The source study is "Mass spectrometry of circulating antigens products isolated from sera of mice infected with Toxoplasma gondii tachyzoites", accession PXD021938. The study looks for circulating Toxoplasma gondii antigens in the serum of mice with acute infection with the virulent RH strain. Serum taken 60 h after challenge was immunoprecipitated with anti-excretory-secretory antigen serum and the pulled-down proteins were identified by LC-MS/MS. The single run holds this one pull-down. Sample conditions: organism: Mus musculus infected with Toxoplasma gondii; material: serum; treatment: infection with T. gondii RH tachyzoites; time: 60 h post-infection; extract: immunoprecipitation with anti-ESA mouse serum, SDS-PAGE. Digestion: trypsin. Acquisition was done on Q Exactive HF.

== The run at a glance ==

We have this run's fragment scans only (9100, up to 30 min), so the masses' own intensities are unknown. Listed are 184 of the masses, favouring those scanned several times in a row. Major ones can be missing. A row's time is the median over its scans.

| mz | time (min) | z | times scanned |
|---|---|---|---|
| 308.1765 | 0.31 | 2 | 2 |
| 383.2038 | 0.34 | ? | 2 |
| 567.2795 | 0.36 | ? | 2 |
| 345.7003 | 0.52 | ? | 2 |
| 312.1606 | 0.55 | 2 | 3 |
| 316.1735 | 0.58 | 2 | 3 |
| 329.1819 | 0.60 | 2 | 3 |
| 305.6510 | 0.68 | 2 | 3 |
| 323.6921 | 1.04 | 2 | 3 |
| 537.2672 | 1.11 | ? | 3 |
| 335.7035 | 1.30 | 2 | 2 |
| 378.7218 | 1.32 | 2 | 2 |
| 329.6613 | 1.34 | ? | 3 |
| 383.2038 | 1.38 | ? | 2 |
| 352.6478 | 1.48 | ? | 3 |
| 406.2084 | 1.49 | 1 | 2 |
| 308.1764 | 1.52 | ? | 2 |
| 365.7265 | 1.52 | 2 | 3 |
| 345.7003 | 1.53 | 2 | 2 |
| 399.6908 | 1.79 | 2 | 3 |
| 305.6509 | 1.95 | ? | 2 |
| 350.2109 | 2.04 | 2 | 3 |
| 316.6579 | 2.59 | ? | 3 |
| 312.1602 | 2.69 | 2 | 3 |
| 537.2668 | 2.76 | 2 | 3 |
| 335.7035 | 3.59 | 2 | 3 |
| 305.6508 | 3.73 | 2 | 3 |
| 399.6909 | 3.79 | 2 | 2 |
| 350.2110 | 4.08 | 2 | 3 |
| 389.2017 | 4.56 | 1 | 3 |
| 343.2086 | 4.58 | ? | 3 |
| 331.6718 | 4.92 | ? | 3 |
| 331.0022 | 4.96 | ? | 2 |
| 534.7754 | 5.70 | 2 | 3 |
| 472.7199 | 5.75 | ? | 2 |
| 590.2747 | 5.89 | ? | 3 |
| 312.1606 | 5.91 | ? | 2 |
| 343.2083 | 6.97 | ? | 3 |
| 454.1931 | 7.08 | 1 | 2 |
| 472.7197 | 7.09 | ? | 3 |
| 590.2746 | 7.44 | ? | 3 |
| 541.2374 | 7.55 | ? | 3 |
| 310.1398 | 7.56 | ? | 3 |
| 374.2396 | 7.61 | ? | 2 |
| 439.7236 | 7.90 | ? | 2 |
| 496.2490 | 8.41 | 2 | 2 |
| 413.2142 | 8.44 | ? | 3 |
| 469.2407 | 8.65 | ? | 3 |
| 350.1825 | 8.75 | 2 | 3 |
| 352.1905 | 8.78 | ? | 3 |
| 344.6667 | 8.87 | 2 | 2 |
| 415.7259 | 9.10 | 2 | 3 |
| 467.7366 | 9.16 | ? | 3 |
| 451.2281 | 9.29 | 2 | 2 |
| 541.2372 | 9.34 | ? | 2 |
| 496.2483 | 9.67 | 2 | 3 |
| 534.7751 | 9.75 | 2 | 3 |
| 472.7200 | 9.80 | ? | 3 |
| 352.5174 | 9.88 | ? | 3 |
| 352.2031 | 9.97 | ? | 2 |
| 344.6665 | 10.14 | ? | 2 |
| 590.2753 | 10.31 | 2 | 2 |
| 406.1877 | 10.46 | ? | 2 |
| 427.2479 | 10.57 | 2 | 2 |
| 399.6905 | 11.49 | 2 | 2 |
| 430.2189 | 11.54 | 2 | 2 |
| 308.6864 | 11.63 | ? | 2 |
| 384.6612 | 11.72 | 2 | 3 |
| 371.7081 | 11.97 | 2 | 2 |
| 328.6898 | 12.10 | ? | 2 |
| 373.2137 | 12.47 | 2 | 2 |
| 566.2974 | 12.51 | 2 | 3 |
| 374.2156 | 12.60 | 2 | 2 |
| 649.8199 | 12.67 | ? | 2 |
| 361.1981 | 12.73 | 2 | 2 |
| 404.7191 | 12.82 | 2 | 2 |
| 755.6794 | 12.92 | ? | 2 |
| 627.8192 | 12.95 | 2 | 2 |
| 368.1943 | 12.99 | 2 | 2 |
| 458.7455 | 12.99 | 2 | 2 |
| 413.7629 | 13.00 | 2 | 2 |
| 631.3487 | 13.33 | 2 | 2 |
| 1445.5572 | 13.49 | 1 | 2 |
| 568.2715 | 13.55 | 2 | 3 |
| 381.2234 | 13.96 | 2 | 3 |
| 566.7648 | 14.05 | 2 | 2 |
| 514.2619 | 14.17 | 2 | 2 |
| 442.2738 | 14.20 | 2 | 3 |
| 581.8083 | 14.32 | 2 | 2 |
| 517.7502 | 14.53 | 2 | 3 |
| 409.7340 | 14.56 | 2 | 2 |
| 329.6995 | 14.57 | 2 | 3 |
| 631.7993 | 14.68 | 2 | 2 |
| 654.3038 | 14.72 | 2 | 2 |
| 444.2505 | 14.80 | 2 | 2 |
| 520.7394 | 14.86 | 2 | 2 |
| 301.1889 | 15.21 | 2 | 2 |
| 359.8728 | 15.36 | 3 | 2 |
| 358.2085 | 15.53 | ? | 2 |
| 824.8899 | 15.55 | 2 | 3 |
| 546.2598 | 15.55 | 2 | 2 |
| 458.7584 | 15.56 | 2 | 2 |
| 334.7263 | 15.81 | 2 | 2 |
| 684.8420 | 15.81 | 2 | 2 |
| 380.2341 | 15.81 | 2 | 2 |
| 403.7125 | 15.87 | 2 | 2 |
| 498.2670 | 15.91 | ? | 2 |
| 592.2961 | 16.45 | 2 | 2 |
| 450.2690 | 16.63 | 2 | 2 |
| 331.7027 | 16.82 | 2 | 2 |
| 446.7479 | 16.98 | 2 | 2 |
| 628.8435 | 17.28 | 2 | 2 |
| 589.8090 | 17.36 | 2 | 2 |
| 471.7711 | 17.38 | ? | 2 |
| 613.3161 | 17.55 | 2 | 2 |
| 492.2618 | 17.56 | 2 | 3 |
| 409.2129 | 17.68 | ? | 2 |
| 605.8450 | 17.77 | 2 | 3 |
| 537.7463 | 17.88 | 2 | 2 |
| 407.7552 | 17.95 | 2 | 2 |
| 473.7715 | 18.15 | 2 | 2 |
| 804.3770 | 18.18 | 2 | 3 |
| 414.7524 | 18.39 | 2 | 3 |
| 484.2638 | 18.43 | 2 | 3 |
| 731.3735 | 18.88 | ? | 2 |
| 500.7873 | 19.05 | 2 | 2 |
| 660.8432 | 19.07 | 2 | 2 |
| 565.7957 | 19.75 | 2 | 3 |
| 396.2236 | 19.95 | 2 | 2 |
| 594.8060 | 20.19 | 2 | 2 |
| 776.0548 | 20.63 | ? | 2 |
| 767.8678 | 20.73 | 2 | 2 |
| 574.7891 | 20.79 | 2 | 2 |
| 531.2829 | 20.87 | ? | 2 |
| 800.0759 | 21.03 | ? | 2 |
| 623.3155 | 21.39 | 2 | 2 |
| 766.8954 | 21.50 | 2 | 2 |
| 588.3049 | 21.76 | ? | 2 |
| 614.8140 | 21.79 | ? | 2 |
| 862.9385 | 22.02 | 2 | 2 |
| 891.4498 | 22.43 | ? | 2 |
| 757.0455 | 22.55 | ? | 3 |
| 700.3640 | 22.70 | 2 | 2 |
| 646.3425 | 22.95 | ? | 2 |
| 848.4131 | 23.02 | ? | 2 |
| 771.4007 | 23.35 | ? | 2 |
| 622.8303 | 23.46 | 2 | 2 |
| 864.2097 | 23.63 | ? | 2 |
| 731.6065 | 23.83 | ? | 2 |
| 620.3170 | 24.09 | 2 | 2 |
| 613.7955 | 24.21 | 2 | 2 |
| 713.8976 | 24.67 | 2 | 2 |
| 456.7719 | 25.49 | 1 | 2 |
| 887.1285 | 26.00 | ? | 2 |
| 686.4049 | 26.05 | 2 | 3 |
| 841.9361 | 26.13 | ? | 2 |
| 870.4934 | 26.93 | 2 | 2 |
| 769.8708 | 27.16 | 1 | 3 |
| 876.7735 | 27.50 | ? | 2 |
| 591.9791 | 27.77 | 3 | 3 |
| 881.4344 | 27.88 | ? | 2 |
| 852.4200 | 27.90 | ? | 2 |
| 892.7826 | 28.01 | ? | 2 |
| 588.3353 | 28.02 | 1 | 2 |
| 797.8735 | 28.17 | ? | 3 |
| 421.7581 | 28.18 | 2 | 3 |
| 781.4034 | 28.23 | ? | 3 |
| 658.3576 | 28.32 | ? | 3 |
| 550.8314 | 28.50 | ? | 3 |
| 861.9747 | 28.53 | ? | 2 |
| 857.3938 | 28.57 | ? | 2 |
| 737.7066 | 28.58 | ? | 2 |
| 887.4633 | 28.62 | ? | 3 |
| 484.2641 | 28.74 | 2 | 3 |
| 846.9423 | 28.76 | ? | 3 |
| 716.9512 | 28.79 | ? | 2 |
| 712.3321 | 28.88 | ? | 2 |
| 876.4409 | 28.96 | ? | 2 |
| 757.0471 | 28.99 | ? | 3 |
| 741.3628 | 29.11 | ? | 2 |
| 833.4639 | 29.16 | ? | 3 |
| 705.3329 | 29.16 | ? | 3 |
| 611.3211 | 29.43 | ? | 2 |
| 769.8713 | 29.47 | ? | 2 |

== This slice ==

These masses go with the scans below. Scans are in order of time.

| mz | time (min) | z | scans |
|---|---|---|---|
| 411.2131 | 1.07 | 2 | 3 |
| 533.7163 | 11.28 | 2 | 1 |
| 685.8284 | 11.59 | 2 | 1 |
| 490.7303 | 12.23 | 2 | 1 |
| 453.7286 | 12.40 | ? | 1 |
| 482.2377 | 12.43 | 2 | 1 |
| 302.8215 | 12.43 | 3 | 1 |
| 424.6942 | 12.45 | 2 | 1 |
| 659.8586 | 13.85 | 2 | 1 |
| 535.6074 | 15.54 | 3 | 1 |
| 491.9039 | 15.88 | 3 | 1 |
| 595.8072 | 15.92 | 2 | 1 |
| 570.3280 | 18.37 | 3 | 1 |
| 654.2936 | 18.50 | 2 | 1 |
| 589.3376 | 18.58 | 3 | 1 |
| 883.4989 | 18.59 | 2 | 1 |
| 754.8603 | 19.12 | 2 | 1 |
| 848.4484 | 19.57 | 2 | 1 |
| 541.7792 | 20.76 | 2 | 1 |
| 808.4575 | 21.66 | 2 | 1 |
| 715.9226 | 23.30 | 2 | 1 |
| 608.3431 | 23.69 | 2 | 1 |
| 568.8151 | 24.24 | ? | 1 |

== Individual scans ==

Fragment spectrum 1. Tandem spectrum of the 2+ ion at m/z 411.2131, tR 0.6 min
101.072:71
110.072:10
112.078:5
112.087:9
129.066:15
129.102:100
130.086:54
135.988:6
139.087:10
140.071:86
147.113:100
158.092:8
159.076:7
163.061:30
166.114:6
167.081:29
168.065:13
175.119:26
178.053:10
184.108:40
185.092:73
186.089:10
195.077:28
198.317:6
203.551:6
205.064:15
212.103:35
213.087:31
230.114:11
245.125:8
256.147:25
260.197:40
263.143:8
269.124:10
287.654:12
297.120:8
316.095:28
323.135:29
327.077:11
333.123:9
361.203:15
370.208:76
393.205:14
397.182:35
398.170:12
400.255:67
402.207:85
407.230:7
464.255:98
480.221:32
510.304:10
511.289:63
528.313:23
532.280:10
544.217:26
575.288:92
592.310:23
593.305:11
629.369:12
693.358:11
First choice: QTQGM(+15.99)IK
Certainty: firm
Also possible: n/a
Peaks accounted for: 101.072 [a1]; 129.102 [y1-H2O]; 130.086 [y1-NH3]; 147.113 [y1]; 158.092 [internal QG-CO]; 186.089 [internal QG]; 205.064 [internal GM(+15.99)]; 212.103 [b2-H2O]; 213.087 [b2-NH3]; 230.114 [b2]; 260.197 [y2]; 333.123 [internal QGM(+15.99)]; 397.182 [b4-H2O]; 398.170 [b4-NH3]; 400.255 [y4-CH4SO]; 402.207 [p-H2O²⁺]; 407.230 [y3]; 464.255 [y4]; 528.313 [y5-CH4SO]; 544.217 [b5-H2O]; 575.288 [y5-NH3]; 592.310 [y5]; 693.358 [y6]

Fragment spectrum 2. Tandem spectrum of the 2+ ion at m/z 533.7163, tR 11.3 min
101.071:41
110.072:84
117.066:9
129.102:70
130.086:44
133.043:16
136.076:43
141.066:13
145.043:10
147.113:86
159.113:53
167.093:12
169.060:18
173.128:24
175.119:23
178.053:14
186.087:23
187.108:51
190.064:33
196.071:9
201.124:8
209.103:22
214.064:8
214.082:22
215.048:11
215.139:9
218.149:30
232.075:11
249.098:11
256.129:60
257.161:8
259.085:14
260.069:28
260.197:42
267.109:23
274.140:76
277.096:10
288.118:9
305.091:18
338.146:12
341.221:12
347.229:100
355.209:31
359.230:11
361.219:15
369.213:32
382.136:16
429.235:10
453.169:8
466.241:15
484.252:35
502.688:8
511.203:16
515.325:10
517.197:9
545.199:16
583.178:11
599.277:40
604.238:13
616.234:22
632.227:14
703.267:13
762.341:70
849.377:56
First choice: (+57.02)-C(+57.02)SYDEHAK
Certainty: good
Also possible: n/a
Peaks accounted for: 110.072 [imm H]; 129.102 [y1-H2O]; 130.086 [y1-NH3]; 133.043 [imm C(cam)]; 136.076 [imm Y]; 147.113 [y1]; 190.064 [a1]; 201.124 [y2-NH3]; 218.149 [y2]; 277.096 [a2]; 305.091 [b2]; 338.146 [internal EHA]; 355.209 [y3]; 382.136 [internal DEH]; 453.169 [internal DEHA]; 466.241 [y4-H2O]; 484.252 [y4]; 545.199 [internal YDEH]; 583.178 [b4]; 599.277 [y5]; 762.341 [y6]; 849.377 [y7]

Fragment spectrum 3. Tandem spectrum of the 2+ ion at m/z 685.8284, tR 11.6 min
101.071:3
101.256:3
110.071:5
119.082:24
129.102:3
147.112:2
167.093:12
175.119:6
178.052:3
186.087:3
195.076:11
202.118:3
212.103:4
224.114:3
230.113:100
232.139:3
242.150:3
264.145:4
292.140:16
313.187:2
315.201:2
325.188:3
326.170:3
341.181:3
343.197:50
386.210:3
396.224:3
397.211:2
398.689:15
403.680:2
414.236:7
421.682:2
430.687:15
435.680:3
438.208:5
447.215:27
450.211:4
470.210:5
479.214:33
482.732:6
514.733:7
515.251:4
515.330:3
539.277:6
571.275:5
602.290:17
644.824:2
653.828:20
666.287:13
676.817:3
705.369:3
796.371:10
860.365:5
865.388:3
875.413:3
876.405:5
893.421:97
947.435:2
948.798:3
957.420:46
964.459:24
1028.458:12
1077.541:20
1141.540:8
First choice: TQLAPH(+57.02)SEQM(+15.99)R
Certainty: good
Also possible: n/a
Peaks accounted for: 101.071 [imm Q]; 110.071 [imm H]; 175.119 [y1]; 202.118 [a2]; 212.103 [b2-H2O]; 230.113 [b2]; 242.150 [internal QL]; 264.145 [internal PH(+57.02)-CO]; 292.140 [internal PH(+57.02)]; 313.187 [internal QLA]; 315.201 [a3]; 325.188 [b3-H2O]; 326.170 [b3-NH3]; 343.197 [b3]; 396.224 [b4-H2O]; 397.211 [b4-NH3]; 398.689 [y6-CH4SO²⁺]; 414.236 [b4]; 421.682 [y6-H2O²⁺]; 430.687 [y6²⁺]; 447.215 [y7-CH4SO²⁺]; 450.211 [y3]; 470.210 [y7-H2O²⁺]; 479.214 [y7²⁺]; 482.732 [y8-CH4SO²⁺]; 514.733 [y8²⁺]; 539.277 [y9-CH4SO²⁺]; 571.275 [y9²⁺]; 602.290 [y5-CH4SO]; 653.828 [p-CH4SO²⁺]; 666.287 [y5]; 676.817 [p-H2O²⁺]; 705.369 [b6]; 796.371 [y6-CH4SO]; 860.365 [y6]; 893.421 [y7-CH4SO]; 957.420 [y7]; 964.459 [y8-CH4SO]; 1028.458 [y8]; 1077.541 [y9-CH4SO]; 1141.540 [y9]

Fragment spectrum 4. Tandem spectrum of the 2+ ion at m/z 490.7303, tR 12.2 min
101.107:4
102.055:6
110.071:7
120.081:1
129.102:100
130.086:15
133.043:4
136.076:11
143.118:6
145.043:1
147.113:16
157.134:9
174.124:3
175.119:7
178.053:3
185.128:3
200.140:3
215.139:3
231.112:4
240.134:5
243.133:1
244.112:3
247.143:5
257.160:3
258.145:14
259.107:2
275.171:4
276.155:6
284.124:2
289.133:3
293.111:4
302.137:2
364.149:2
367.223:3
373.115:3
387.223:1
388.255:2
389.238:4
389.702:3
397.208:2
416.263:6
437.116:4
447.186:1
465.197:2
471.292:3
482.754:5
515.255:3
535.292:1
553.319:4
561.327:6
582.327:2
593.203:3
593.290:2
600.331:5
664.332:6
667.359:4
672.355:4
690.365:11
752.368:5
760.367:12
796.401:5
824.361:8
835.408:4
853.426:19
First choice: (+57.02)-VC(+57.02)EM(+15.99)IQK
Certainty: good
Also possible: n/a
Peaks accounted for: 101.107 [imm K]; 102.055 [imm E]; 129.102 [a1]; 130.086 [y1-NH3]; 133.043 [imm C(cam)]; 147.113 [y1]; 257.160 [y2-H2O]; 258.145 [y2-NH3]; 275.171 [y2]; 289.133 [a2]; 388.255 [y3]; 437.116 [internal C(+57.02)EM(+15.99)]; 471.292 [y4-CH4SO]; 535.292 [y4]; 593.203 [b4]; 600.331 [y5-CH4SO]; 664.332 [y5]; 760.367 [y6-CH4SO]; 824.361 [y6]

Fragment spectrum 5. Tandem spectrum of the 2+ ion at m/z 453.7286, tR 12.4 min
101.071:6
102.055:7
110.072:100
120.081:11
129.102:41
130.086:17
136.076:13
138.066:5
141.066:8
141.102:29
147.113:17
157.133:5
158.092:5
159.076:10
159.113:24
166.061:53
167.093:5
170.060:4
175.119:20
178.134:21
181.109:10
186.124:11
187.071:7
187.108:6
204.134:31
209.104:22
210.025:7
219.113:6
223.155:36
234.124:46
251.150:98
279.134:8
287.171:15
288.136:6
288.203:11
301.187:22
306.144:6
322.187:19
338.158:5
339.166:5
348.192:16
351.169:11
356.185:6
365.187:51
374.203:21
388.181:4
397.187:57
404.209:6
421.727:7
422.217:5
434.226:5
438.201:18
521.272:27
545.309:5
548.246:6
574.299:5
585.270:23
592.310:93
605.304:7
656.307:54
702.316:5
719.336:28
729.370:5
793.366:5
First choice: LHAFSM(+15.99)GK
Certainty: firm
Also possible: n/a
Peaks accounted for: 110.072 [imm H]; 120.081 [imm F]; 129.102 [y1-H2O]; 130.086 [y1-NH3]; 147.113 [y1]; 181.109 [internal HA-CO]; 186.124 [y2-H2O]; 187.108 [y2-NH3]; 204.134 [y2]; 209.104 [internal HA]; 219.113 [internal AF]; 223.155 [a2]; 251.150 [b2]; 287.171 [y3-CH4SO]; 288.136 [internal AFS-H2O]; 306.144 [internal AFS]; 322.187 [b3]; 351.169 [y3]; 365.187 [y7-CH4SO²⁺]; 374.203 [y4-CH4SO]; 388.181 [y7-H2O²⁺]; 397.187 [y7²⁺]; 421.727 [p-CH4SO²⁺]; 438.201 [y4]; 521.272 [y5-CH4SO]; 585.270 [y5]; 592.310 [y6-CH4SO]; 656.307 [y6]; 729.370 [y7-CH4SO]; 793.366 [y7]

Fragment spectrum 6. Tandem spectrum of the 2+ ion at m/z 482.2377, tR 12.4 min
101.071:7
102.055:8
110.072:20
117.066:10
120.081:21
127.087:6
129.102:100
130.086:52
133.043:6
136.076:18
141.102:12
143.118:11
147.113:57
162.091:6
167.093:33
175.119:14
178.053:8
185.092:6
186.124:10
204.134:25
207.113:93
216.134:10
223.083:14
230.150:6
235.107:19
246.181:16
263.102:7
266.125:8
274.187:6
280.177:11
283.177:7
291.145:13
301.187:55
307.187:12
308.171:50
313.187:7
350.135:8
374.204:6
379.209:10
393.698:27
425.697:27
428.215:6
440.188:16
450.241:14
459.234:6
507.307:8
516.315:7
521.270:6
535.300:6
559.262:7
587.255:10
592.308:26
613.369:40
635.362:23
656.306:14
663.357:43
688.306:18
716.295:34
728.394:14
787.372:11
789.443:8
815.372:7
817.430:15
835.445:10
First choice: LH(+57.02)AFSM(+15.99)GK
Certainty: tentative
Also possible: n/a
Peaks accounted for: 110.072 [imm H]; 120.081 [imm F]; 129.102 [y1-H2O]; 130.086 [y1-NH3]; 147.113 [y1]; 186.124 [y2-H2O]; 204.134 [y2]; 280.177 [a2]; 308.171 [b2]; 374.204 [y4-CH4SO]; 379.209 [b3]; 393.698 [y7-CH4SO²⁺]; 425.697 [y7²⁺]; 450.241 [p-CH4SO²⁺]; 521.270 [y5-CH4SO]; 592.308 [y6-CH4SO]; 656.306 [y6]

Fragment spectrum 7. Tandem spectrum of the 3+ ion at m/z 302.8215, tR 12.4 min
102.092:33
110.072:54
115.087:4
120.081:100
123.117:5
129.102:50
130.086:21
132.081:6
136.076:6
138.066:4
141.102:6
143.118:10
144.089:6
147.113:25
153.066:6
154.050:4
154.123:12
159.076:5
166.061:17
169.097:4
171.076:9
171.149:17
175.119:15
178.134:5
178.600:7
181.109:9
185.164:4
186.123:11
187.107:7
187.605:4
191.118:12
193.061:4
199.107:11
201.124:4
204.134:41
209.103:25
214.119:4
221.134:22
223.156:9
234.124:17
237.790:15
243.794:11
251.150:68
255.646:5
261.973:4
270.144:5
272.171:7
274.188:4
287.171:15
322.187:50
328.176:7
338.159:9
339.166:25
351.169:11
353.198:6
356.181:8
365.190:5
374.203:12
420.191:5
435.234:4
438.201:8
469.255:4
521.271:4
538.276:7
Same neutral mass as scan 5, at another charge and at about the same time. Shared peaks include scan 5's b2, b3, y1, y2, y3 and y4.
First choice: LHAFSM(+15.99)GK
Certainty: firm
Also possible: n/a
Peaks accounted for: 110.072 [imm H]; 120.081 [imm F]; 129.102 [y1-H2O]; 130.086 [y1-NH3]; 147.113 [y1]; 181.109 [internal HA-CO]; 186.123 [y2-H2O]; 187.107 [y2-NH3]; 204.134 [y2]; 209.103 [internal HA]; 223.156 [a2]; 251.150 [b2]; 287.171 [y3-CH4SO]; 322.187 [b3]; 351.169 [y3]; 374.203 [y4-CH4SO]; 420.191 [y4-H2O]; 438.201 [y4]; 469.255 [b4]; 521.271 [y5-CH4SO]; 538.276 [b5-H2O]

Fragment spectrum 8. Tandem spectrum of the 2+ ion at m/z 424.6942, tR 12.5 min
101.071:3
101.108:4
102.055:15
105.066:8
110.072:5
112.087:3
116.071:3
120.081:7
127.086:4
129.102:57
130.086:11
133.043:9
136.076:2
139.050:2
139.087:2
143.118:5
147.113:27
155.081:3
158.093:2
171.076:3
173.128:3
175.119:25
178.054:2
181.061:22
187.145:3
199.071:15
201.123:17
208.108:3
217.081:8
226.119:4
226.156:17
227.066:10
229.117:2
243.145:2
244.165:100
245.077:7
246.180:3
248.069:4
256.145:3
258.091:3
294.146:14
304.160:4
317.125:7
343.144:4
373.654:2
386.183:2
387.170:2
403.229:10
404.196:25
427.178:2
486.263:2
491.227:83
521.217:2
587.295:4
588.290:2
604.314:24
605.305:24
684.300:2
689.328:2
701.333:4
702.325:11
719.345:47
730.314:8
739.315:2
First choice: EDLSC(+57.02)PK
Certainty: firm
Also possible: n/a
Peaks accounted for: 101.108 [imm K]; 102.055 [a1]; 129.102 [y1-H2O]; 130.086 [y1-NH3]; 133.043 [imm C(cam)]; 147.113 [y1]; 173.128 [internal LS-CO]; 201.123 [internal LS]; 217.081 [a2]; 226.156 [y2-H2O]; 227.066 [b2-H2O]; 229.117 [internal DL]; 244.165 [y2]; 245.077 [b2]; 248.069 [internal SC(+57.02)]; 258.091 [internal C(+57.02)P]; 294.146 [y5-NH3²⁺]; 386.183 [y3-H2O]; 387.170 [y3-NH3]; 404.196 [y3]; 427.178 [b4-H2O]; 491.227 [y4]; 604.314 [y5]; 701.333 [y6-H2O]; 719.345 [y6]

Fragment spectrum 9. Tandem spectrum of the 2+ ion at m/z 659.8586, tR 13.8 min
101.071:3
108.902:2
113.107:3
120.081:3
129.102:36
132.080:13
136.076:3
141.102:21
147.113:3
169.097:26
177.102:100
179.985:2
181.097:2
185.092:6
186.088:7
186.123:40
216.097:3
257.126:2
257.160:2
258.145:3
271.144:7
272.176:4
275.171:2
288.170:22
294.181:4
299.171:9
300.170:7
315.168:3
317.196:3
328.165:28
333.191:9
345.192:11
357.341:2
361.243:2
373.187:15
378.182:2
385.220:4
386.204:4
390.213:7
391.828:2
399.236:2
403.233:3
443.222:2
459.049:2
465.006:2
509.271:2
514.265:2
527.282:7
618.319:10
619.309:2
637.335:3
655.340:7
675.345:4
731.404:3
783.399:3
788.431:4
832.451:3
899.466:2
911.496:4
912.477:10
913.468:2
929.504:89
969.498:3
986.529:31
First choice: unassigned

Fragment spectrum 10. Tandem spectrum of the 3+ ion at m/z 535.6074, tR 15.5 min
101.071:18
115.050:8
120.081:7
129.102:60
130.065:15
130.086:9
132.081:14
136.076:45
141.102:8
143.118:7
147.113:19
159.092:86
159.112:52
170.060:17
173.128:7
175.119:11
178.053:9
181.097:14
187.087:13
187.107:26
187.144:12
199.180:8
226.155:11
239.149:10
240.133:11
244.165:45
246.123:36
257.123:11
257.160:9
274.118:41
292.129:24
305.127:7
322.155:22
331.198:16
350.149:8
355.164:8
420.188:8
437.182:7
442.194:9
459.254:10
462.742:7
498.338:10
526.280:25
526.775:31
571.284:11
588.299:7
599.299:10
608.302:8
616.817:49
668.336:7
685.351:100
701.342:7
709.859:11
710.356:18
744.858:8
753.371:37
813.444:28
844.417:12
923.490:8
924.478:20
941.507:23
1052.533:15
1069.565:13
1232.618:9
First choice: VSWYQQKPEQSPK
Certainty: firm
Also possible: n/a
Peaks accounted for: 101.071 [imm Q]; 129.102 [y1-H2O]; 130.086 [y1-NH3]; 136.076 [imm Y]; 147.113 [y1]; 159.092 [imm W]; 159.112 [a2]; 187.107 [b2]; 226.155 [y2-H2O]; 244.165 [y2]; 246.123 [internal SW-CO]; 257.123 [internal QQ]; 257.160 [internal QK]; 274.118 [internal SW]; 292.129 [internal YQ]; 322.155 [internal WY-CO]; 331.198 [y3]; 350.149 [internal WY]; 355.164 [internal PEQ]; 420.188 [internal YQQ]; 437.182 [internal SWY]; 442.194 [internal PEQS]; 459.254 [y4]; 462.742 [y8-NH3²⁺]; 526.280 [y9-H2O²⁺]; 526.775 [y9-NH3²⁺]; 588.299 [y5]; 608.302 [y10-NH3²⁺]; 616.817 [y10²⁺]; 685.351 [y6]; 701.342 [y11-NH3²⁺]; 709.859 [y11²⁺]; 710.356 [y11²⁺+i]; 744.858 [y12-NH3²⁺]; 753.371 [y12²⁺]; 813.444 [y7]; 923.490 [y8-H2O]; 924.478 [y8-NH3]; 941.507 [y8]; 1052.533 [y9-NH3]; 1069.565 [y9]; 1232.618 [y10]

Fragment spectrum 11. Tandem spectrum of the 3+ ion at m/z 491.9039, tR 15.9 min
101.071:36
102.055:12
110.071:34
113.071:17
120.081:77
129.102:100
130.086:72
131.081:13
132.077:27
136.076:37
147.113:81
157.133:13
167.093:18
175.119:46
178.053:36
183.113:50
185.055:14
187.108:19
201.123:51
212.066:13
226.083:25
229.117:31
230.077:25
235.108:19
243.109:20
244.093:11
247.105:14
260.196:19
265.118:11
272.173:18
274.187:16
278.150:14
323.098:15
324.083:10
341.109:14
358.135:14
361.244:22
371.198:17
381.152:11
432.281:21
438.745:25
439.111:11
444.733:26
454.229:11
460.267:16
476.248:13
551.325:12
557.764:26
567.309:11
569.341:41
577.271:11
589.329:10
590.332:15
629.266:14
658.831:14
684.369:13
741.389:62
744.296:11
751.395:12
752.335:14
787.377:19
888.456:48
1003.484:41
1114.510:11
First choice: LDNQDFGDHATLK
Certainty: firm
Also possible: n/a
Peaks accounted for: 101.071 [imm Q]; 110.071 [imm H]; 120.081 [imm F]; 129.102 [y1-H2O]; 130.086 [y1-NH3]; 147.113 [y1]; 201.123 [a2]; 229.117 [b2]; 230.077 [internal DN]; 243.109 [internal NQ]; 244.093 [internal QD]; 260.196 [y2]; 358.135 [internal DNQ]; 361.244 [y3]; 371.198 [y7²⁺]; 381.152 [internal GDHA]; 432.281 [y4]; 444.733 [y8²⁺]; 551.325 [y5-H2O]; 557.764 [y10-NH3²⁺]; 569.341 [y5]; 684.369 [y6]; 741.389 [y7]; 888.456 [y8]; 1003.484 [y9]; 1114.510 [y10-NH3]

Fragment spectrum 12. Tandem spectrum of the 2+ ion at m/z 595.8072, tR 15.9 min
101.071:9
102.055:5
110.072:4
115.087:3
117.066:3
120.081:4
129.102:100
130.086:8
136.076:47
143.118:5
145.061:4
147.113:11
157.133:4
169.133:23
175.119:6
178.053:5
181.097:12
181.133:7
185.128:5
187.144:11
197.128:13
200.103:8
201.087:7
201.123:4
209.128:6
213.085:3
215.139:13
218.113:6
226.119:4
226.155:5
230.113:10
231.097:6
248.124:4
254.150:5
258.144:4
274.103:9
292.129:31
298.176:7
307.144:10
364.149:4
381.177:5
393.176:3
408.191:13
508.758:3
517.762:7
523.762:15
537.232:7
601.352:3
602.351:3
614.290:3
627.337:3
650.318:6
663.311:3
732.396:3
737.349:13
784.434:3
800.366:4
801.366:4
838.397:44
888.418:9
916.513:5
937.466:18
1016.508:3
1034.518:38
First choice: unassigned

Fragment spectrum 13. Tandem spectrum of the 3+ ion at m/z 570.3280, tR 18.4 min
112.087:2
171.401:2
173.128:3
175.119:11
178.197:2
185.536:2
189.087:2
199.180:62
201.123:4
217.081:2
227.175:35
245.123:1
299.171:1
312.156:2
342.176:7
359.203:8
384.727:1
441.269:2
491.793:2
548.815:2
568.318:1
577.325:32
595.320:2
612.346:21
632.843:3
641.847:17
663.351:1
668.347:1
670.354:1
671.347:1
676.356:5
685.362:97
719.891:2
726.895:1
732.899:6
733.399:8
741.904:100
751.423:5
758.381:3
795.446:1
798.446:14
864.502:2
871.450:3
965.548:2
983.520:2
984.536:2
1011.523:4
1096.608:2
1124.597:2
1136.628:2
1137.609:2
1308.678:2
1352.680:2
First choice: LLISEGNTLRPGVPSR
Certainty: firm
Also possible: n/a
Peaks accounted for: 112.087 [imm R-NH3]; 173.128 [internal IS-CO]; 175.119 [y1]; 189.087 [internal SE-CO]; 199.180 [a2]; 201.123 [internal IS]; 217.081 [internal SE]; 227.175 [b2]; 245.123 [y2-NH3]; 342.176 [y3-NH3]; 359.203 [y3]; 384.727 [y7²⁺]; 441.269 [y8²⁺]; 491.793 [y9²⁺]; 548.815 [y10²⁺]; 568.318 [y11-H2O²⁺]; 577.325 [y11²⁺]; 595.320 [y6-NH3]; 612.346 [y6]; 632.843 [y12-H2O²⁺]; 641.847 [y12²⁺]; 676.356 [y13-H2O²⁺]; 685.362 [y13²⁺]; 732.899 [y14-H2O²⁺]; 733.399 [y14-H2O²⁺+i]; 741.904 [y14²⁺]; 751.423 [y7-NH3]; 798.446 [y15²⁺]; 864.502 [y8-NH3]; 965.548 [y9-NH3]; 1352.680 [y13-NH3]

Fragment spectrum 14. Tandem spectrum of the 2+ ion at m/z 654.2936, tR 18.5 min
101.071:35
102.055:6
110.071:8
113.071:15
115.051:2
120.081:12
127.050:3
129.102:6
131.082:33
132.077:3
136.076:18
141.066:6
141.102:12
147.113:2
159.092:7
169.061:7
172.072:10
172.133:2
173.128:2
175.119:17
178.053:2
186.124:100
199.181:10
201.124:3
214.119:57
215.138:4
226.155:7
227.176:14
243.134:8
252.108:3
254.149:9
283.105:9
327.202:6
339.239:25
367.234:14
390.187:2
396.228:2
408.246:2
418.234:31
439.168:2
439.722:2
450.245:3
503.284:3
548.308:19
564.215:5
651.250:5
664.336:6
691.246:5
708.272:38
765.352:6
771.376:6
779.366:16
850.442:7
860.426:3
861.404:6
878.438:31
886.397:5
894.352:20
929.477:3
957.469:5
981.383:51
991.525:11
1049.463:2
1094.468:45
First choice: (+57.02)-GVISWGSGC(+57.02)GDR
Certainty: fair
Also possible: n/a
Peaks accounted for: 115.051 [b1]; 159.092 [imm W]; 173.128 [internal IS-CO]; 175.119 [y1]; 186.124 [a2]; 201.124 [internal IS]; 214.119 [b2]; 327.202 [b3]; 396.228 [b4-H2O]; 439.168 [y8-NH3²⁺]; 564.215 [y5]; 651.250 [y6]; 691.246 [y7-NH3]; 708.272 [y7]; 894.352 [y8]; 981.383 [y9]; 1094.468 [y10]

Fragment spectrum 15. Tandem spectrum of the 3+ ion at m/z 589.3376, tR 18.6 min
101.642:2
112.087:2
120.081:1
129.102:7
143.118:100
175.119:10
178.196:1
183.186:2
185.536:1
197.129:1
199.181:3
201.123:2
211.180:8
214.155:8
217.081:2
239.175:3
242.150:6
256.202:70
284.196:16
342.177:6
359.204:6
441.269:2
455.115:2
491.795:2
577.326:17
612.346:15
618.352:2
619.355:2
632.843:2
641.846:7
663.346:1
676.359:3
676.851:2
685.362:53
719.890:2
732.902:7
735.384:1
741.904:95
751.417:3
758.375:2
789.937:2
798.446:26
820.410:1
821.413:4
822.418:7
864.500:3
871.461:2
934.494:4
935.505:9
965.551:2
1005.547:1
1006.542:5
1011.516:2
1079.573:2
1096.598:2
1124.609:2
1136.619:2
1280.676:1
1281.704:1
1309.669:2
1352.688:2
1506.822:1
Against scan 13, the neutral mass is about 57.03 Da heavier. Recurring here: that scan's y6, y8²⁺, y9²⁺, y11²⁺, y12²⁺, y13²⁺, y14²⁺ and y15²⁺. Shifted by that mass: scan 13's b2 to 284.196.
First choice: (+57.02)-LLISEGNTLRPGVPSR
Certainty: good
Also possible: n/a
Peaks accounted for: 112.087 [imm R-NH3]; 143.118 [a1]; 175.119 [y1]; 197.129 [internal VP]; 201.123 [internal IS]; 217.081 [internal SE]; 256.202 [a2]; 284.196 [b2]; 342.177 [y3-NH3]; 359.204 [y3]; 441.269 [y8²⁺]; 491.795 [y9²⁺]; 577.326 [y11²⁺]; 612.346 [y6]; 632.843 [y12-H2O²⁺]; 641.846 [y12²⁺]; 676.359 [y13-H2O²⁺]; 676.851 [y13-NH3²⁺]; 685.362 [y13²⁺]; 732.902 [y14-H2O²⁺]; 741.904 [y14²⁺]; 751.417 [y7-NH3]; 789.937 [y15-NH3²⁺]; 798.446 [y15²⁺]; 864.500 [y8-NH3]; 965.551 [y9-NH3]; 1136.619 [y11-NH3]; 1352.688 [y13-NH3]

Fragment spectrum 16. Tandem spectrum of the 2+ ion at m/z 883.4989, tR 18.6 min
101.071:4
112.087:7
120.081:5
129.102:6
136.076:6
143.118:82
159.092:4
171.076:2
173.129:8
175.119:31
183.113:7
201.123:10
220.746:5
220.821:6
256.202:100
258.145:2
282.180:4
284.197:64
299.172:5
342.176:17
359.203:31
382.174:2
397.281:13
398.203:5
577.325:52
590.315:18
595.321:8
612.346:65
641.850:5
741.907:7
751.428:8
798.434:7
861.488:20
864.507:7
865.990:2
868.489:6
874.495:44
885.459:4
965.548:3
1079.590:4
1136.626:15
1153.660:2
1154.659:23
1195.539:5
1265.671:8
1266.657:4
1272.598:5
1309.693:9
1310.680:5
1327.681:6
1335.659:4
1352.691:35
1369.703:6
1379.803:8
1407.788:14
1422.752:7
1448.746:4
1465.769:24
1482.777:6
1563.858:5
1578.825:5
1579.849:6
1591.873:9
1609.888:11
The same neutral mass as scan 15, in a different charge state and at about the same time. Recurring here: that scan's b2, y1, y3, y6, y11²⁺, y12²⁺, y14²⁺ and y15²⁺.
First choice: (+57.02)-LLISEGNTLRPGVPSR
Certainty: good
Also possible: n/a
Peaks accounted for: 112.087 [imm R-NH3]; 143.118 [a1]; 173.129 [internal IS-CO]; 175.119 [y1]; 183.113 [internal IS-H2O]; 201.123 [internal IS]; 256.202 [a2]; 284.197 [b2]; 342.176 [y3-NH3]; 359.203 [y3]; 397.281 [b3]; 577.325 [y11²⁺]; 595.321 [y6-NH3]; 612.346 [y6]; 641.850 [y12²⁺]; 741.907 [y14²⁺]; 751.428 [y7-NH3]; 798.434 [y15²⁺]; 864.507 [y8-NH3]; 874.495 [p-H2O²⁺]; 885.459 [b8]; 965.548 [y9-NH3]; 1079.590 [y10-NH3]; 1136.626 [b10-H2O]; 1153.660 [y11]; 1154.659 [b10]; 1265.671 [y12-NH3]; 1352.691 [y13-NH3]; 1369.703 [y13]; 1379.803 [a13]; 1407.788 [b13]; 1465.769 [y14-NH3]; 1482.777 [y14]; 1591.873 [b15]

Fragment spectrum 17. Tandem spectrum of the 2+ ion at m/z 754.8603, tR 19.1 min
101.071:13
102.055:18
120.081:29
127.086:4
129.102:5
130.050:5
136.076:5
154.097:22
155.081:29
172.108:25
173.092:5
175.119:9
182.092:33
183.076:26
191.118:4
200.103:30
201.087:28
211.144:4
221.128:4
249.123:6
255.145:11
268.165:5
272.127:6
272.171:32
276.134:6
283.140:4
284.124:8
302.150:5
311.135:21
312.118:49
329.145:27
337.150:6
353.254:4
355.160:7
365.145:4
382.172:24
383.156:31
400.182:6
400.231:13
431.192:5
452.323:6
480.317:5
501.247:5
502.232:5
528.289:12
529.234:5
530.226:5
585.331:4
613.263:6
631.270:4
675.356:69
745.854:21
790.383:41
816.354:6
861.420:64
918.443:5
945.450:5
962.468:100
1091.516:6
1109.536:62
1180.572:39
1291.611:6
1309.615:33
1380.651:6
First choice: QAEAFTADFQQPR
Certainty: firm
Also possible: n/a
Peaks accounted for: 101.071 [a1]; 102.055 [imm E]; 120.081 [imm F]; 155.081 [internal TA-H2O]; 172.108 [a2]; 173.092 [internal TA]; 175.119 [y1]; 182.092 [b2-H2O]; 183.076 [b2-NH3]; 200.103 [b2]; 201.087 [internal AE]; 221.128 [internal FT-CO]; 249.123 [internal FT]; 255.145 [y2-NH3]; 272.171 [y2]; 276.134 [internal FQ]; 311.135 [b3-H2O]; 312.118 [b3-NH3]; 329.145 [b3]; 382.172 [b4-H2O]; 383.156 [b4-NH3]; 400.182 [b4]; 400.231 [y3]; 501.247 [internal FQQP]; 528.289 [y4]; 530.226 [b5-NH3]; 631.270 [b6-NH3]; 675.356 [y5]; 745.854 [p-H2O²⁺]; 790.383 [y6]; 816.354 [b8-H2O]; 861.420 [y7]; 945.450 [y8-NH3]; 962.468 [y8]; 1091.516 [y9-H2O]; 1109.536 [y9]; 1180.572 [y10]; 1291.611 [y11-H2O]; 1309.615 [y11]; 1380.651 [y12]

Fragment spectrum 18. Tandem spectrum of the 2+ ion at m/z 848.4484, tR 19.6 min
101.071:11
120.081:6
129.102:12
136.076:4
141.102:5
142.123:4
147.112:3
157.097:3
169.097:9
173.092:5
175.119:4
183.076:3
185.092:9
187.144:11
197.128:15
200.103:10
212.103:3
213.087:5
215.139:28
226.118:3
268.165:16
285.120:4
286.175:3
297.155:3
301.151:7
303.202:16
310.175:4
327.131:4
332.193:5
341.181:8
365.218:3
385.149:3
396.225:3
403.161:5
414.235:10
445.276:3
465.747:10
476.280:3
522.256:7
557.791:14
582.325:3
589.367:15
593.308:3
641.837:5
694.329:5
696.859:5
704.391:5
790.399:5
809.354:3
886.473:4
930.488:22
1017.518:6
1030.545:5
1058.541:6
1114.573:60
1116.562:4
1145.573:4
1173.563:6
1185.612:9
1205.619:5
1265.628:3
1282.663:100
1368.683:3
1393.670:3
First choice: LTAQPAPSPEDLTLSR
Certainty: firm
Also possible: n/a
Peaks accounted for: 101.071 [imm Q]; 141.102 [internal PA-CO]; 157.097 [internal PS-CO]; 169.097 [internal PA]; 173.092 [internal TA]; 175.119 [y1]; 185.092 [internal PS]; 187.144 [a2]; 197.128 [b2-H2O]; 200.103 [internal AQ]; 215.139 [b2]; 226.118 [internal QP]; 268.165 [b3-H2O]; 286.175 [b3]; 297.155 [internal AQP]; 301.151 [internal TAQ]; 396.225 [b4-H2O]; 414.235 [b4]; 465.747 [y8²⁺]; 476.280 [y4]; 557.791 [y10²⁺]; 582.325 [b6]; 589.367 [y5]; 593.308 [y11²⁺]; 641.837 [y12²⁺]; 696.859 [y13-H2O²⁺]; 704.391 [y6]; 930.488 [y8]; 1017.518 [y9]; 1114.573 [y10]; 1185.612 [y11]; 1265.628 [y12-NH3]; 1282.663 [y12]

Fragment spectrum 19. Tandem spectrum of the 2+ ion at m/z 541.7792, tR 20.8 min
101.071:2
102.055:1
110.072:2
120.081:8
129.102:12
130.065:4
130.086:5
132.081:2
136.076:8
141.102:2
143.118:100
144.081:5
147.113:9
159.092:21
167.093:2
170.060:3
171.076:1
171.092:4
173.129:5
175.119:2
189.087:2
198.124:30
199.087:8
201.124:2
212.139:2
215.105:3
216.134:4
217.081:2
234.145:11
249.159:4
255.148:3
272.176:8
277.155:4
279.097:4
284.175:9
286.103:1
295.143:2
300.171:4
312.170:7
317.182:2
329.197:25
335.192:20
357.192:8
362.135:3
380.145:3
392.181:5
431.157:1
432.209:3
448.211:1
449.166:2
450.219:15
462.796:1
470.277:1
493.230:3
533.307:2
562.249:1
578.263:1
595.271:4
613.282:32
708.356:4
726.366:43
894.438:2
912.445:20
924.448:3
First choice: (+57.02)-IWIYDTSK
Certainty: tentative
Also possible: (+57.02)-LWIYDTSK - tentative
Mass alone cannot separate the I and L versions.
Fragments explained for the first candidate: 129.102 [y1-H2O]; 130.086 [y1-NH3]; 136.076 [imm Y]; 143.118 [a1]; 147.113 [y1]; 159.092 [imm W]; 171.076 [internal TS-H2O]; 189.087 [internal TS]; 216.134 [y2-H2O]; 217.081 [internal DT]; 234.145 [y2]; 249.159 [internal IY-CO]; 272.176 [internal WI-CO]; 277.155 [internal IY]; 279.097 [internal YD]; 300.171 [internal WI]; 317.182 [y3-H2O]; 329.197 [a2]; 335.192 [y3]; 357.192 [b2]; 362.135 [internal YDT-H2O]; 380.145 [internal YDT]; 392.181 [internal IYD]; 432.209 [y4-H2O]; 448.211 [y7-NH3²⁺]; 450.219 [y4]; 470.277 [b3]; 493.230 [internal IYDT]; 578.263 [internal WIYD]; 595.271 [y5-H2O]; 613.282 [y5]; 708.356 [y6-H2O]; 726.366 [y6]; 894.438 [y7-H2O]; 912.445 [y7]

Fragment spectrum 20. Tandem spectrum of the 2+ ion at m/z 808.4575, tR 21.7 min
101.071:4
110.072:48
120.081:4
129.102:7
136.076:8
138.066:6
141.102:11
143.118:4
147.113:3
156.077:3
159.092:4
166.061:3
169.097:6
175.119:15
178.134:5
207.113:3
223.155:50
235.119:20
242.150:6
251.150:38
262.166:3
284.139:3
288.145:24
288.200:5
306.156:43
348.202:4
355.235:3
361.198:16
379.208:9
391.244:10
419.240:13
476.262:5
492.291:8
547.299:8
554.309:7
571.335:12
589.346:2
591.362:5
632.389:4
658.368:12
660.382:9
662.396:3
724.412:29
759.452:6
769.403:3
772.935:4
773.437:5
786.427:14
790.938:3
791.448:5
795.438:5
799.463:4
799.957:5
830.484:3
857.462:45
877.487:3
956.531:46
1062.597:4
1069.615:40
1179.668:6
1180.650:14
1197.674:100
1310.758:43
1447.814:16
First choice: APHIQLVAQSPWLR
Certainty: firm
Also possible: n/a
Peaks accounted for: 101.071 [imm Q]; 110.072 [imm H]; 141.102 [a2]; 159.092 [imm W]; 169.097 [b2]; 175.119 [y1]; 223.155 [internal HI-CO]; 235.119 [internal PH]; 242.150 [internal IQ]; 251.150 [internal HI]; 284.139 [internal PW]; 288.145 [b3-H2O]; 288.200 [y2]; 306.156 [b3]; 348.202 [internal PHI]; 355.235 [internal IQL]; 379.208 [internal HIQ]; 391.244 [a4]; 419.240 [b4]; 476.262 [internal PHIQ]; 492.291 [internal HIQL]; 547.299 [b5]; 554.309 [y4-NH3]; 571.335 [y4]; 589.346 [internal PHIQL]; 632.389 [a6]; 658.368 [y5]; 660.382 [b6]; 724.412 [y12²⁺]; 759.452 [b7]; 769.403 [y6-NH3]; 772.935 [y13²⁺]; 773.437 [y13²⁺+i]; 786.427 [y6]; 830.484 [b8]; 857.462 [y7]; 956.531 [y8]; 1069.615 [y9]; 1179.668 [y10-H2O]; 1180.650 [y10-NH3]; 1197.674 [y10]; 1310.758 [y11]; 1447.814 [y12]

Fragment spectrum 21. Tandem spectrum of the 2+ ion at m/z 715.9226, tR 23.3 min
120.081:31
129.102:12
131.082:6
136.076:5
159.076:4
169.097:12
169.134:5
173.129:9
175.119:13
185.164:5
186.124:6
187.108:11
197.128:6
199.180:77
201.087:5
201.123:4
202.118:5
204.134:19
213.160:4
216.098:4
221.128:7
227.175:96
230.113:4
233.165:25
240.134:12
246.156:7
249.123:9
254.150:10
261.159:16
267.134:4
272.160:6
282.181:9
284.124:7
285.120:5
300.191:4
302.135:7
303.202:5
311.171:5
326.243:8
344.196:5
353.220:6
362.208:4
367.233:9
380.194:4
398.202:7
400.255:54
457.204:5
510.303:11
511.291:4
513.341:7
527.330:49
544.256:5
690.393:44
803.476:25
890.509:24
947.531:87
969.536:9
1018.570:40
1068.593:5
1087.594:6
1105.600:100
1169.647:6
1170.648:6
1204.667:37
First choice: LLVSAGSLYPAIAR
Certainty: firm
Also possible: n/a
Peaks accounted for: 131.082 [internal SA-CO]; 136.076 [imm Y]; 159.076 [internal SA]; 169.097 [internal PA]; 173.129 [internal SL-CO]; 175.119 [y1]; 185.164 [internal LV-CO]; 187.108 [internal VS]; 199.180 [a2]; 201.123 [internal SL]; 213.160 [internal LV]; 216.098 [internal SAG]; 227.175 [b2]; 246.156 [y2]; 282.181 [internal PAI]; 300.191 [internal LVS]; 326.243 [b3]; 353.220 [internal PAIA]; 510.303 [y5-NH3]; 527.330 [y5]; 690.393 [y6]; 803.476 [y7]; 890.509 [y8]; 947.531 [y9]; 1018.570 [y10]; 1087.594 [y11-H2O]; 1105.600 [y11]; 1204.667 [y12]
Probable second peptide in the scan: IFTVDNNLLPVGK/2 at m/z 715.41, with 204.134 [y2]; 261.159 [b2]; 303.202 [y3]; 362.208 [b3]; 400.255 [y4]; 513.341 [y5]; 969.536 [y9]; 1169.647 [y11]

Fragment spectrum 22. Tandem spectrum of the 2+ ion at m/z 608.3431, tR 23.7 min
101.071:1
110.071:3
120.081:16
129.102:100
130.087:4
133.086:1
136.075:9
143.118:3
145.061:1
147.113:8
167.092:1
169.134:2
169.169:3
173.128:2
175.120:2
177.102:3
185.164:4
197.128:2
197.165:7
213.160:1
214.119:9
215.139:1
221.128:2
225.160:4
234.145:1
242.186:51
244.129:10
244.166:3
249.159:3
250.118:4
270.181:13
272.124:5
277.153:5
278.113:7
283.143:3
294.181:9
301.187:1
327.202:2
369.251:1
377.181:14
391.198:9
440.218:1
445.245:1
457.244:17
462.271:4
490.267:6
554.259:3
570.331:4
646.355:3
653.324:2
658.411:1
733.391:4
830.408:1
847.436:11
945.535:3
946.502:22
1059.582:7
First choice: (+57.02)-VLVNYIYFK
Certainty: good
Also possible: n/a
Peaks accounted for: 120.081 [imm F]; 129.102 [a1]; 130.087 [y1-NH3]; 136.075 [imm Y]; 147.113 [y1]; 185.164 [internal LV-CO]; 213.160 [internal LV]; 214.119 [internal VN]; 242.186 [a2]; 250.118 [internal NY-CO]; 270.181 [b2]; 277.153 [y2-NH3]; 278.113 [internal NY]; 294.181 [y2]; 327.202 [internal LVN]; 369.251 [b3]; 377.181 [internal VNY]; 391.198 [internal NYI]; 440.218 [y3-NH3]; 457.244 [y3]; 490.267 [internal LVNY]; 554.259 [internal NYIY]; 570.331 [y4]; 646.355 [b5]; 733.391 [y5]; 830.408 [y6-NH3]; 847.436 [y6]; 946.502 [y7]; 1059.582 [y8]

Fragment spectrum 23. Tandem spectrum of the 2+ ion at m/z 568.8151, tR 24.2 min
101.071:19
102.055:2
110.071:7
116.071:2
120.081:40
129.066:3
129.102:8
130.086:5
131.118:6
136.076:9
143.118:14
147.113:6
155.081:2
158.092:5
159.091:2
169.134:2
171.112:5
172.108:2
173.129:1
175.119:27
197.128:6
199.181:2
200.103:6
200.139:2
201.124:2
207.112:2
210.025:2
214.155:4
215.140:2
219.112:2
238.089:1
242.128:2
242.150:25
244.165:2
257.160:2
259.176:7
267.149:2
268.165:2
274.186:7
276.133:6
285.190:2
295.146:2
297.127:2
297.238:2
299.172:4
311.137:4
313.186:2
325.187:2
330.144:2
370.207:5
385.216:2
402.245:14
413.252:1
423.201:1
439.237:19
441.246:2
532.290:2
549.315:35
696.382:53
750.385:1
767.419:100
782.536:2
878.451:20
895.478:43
First choice: AGLQAFFQVR
Certainty: firm
Also possible: n/a
Peaks accounted for: 101.071 [a2]; 120.081 [imm F]; 129.066 [b2]; 143.118 [internal GL-CO]; 158.092 [y1-NH3]; 171.112 [internal GL]; 172.108 [internal QA-CO]; 175.119 [y1]; 200.103 [internal QA]; 214.155 [a3]; 219.112 [internal AF]; 242.150 [b3]; 257.160 [y2-NH3]; 267.149 [internal FF-CO]; 274.186 [y2]; 276.133 [internal FQ]; 295.146 [internal FF]; 299.172 [internal GLQ]; 313.186 [internal LQA]; 370.207 [b4]; 385.216 [y3-NH3]; 402.245 [y3]; 413.252 [a5]; 423.201 [internal FFQ]; 441.246 [b5]; 532.290 [y4-NH3]; 549.315 [y4]; 696.382 [y5]; 750.385 [y6-NH3]; 767.419 [y6]; 878.451 [y7-NH3]; 895.478 [y7]

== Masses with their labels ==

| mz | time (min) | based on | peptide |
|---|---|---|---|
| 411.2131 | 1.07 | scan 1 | QTQGM(+15.99)IK |
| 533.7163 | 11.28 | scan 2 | (+57.02)-C(+57.02)SYDEHAK |
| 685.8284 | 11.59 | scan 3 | TQLAPH(+57.02)SEQM(+15.99)R |
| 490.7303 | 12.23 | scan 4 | (+57.02)-VC(+57.02)EM(+15.99)IQK |
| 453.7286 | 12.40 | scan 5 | LHAFSM(+15.99)GK |
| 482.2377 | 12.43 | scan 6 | LH(+57.02)AFSM(+15.99)GK (only a guess) |
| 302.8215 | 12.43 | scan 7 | LHAFSM(+15.99)GK |
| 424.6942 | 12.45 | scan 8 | EDLSC(+57.02)PK |
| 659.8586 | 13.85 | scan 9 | unknown |
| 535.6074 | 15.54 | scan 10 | VSWYQQKPEQSPK |
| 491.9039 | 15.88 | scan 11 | LDNQDFGDHATLK |
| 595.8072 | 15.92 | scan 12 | unknown |
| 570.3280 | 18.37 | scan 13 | LLISEGNTLRPGVPSR |
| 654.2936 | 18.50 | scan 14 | (+57.02)-GVISWGSGC(+57.02)GDR (uncertain) |
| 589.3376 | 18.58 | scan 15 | (+57.02)-LLISEGNTLRPGVPSR |
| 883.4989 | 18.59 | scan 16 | (+57.02)-LLISEGNTLRPGVPSR |
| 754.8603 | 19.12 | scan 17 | QAEAFTADFQQPR |
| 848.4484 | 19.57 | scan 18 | LTAQPAPSPEDLTLSR |
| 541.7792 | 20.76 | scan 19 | (+57.02)-IWIYDTSK (I or L uncertain) |
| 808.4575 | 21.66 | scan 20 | APHIQLVAQSPWLR |
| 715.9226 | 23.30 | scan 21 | LLVSAGSLYPAIAR |
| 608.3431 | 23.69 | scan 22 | (+57.02)-VLVNYIYFK |
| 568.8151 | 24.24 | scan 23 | AGLQAFFQVR |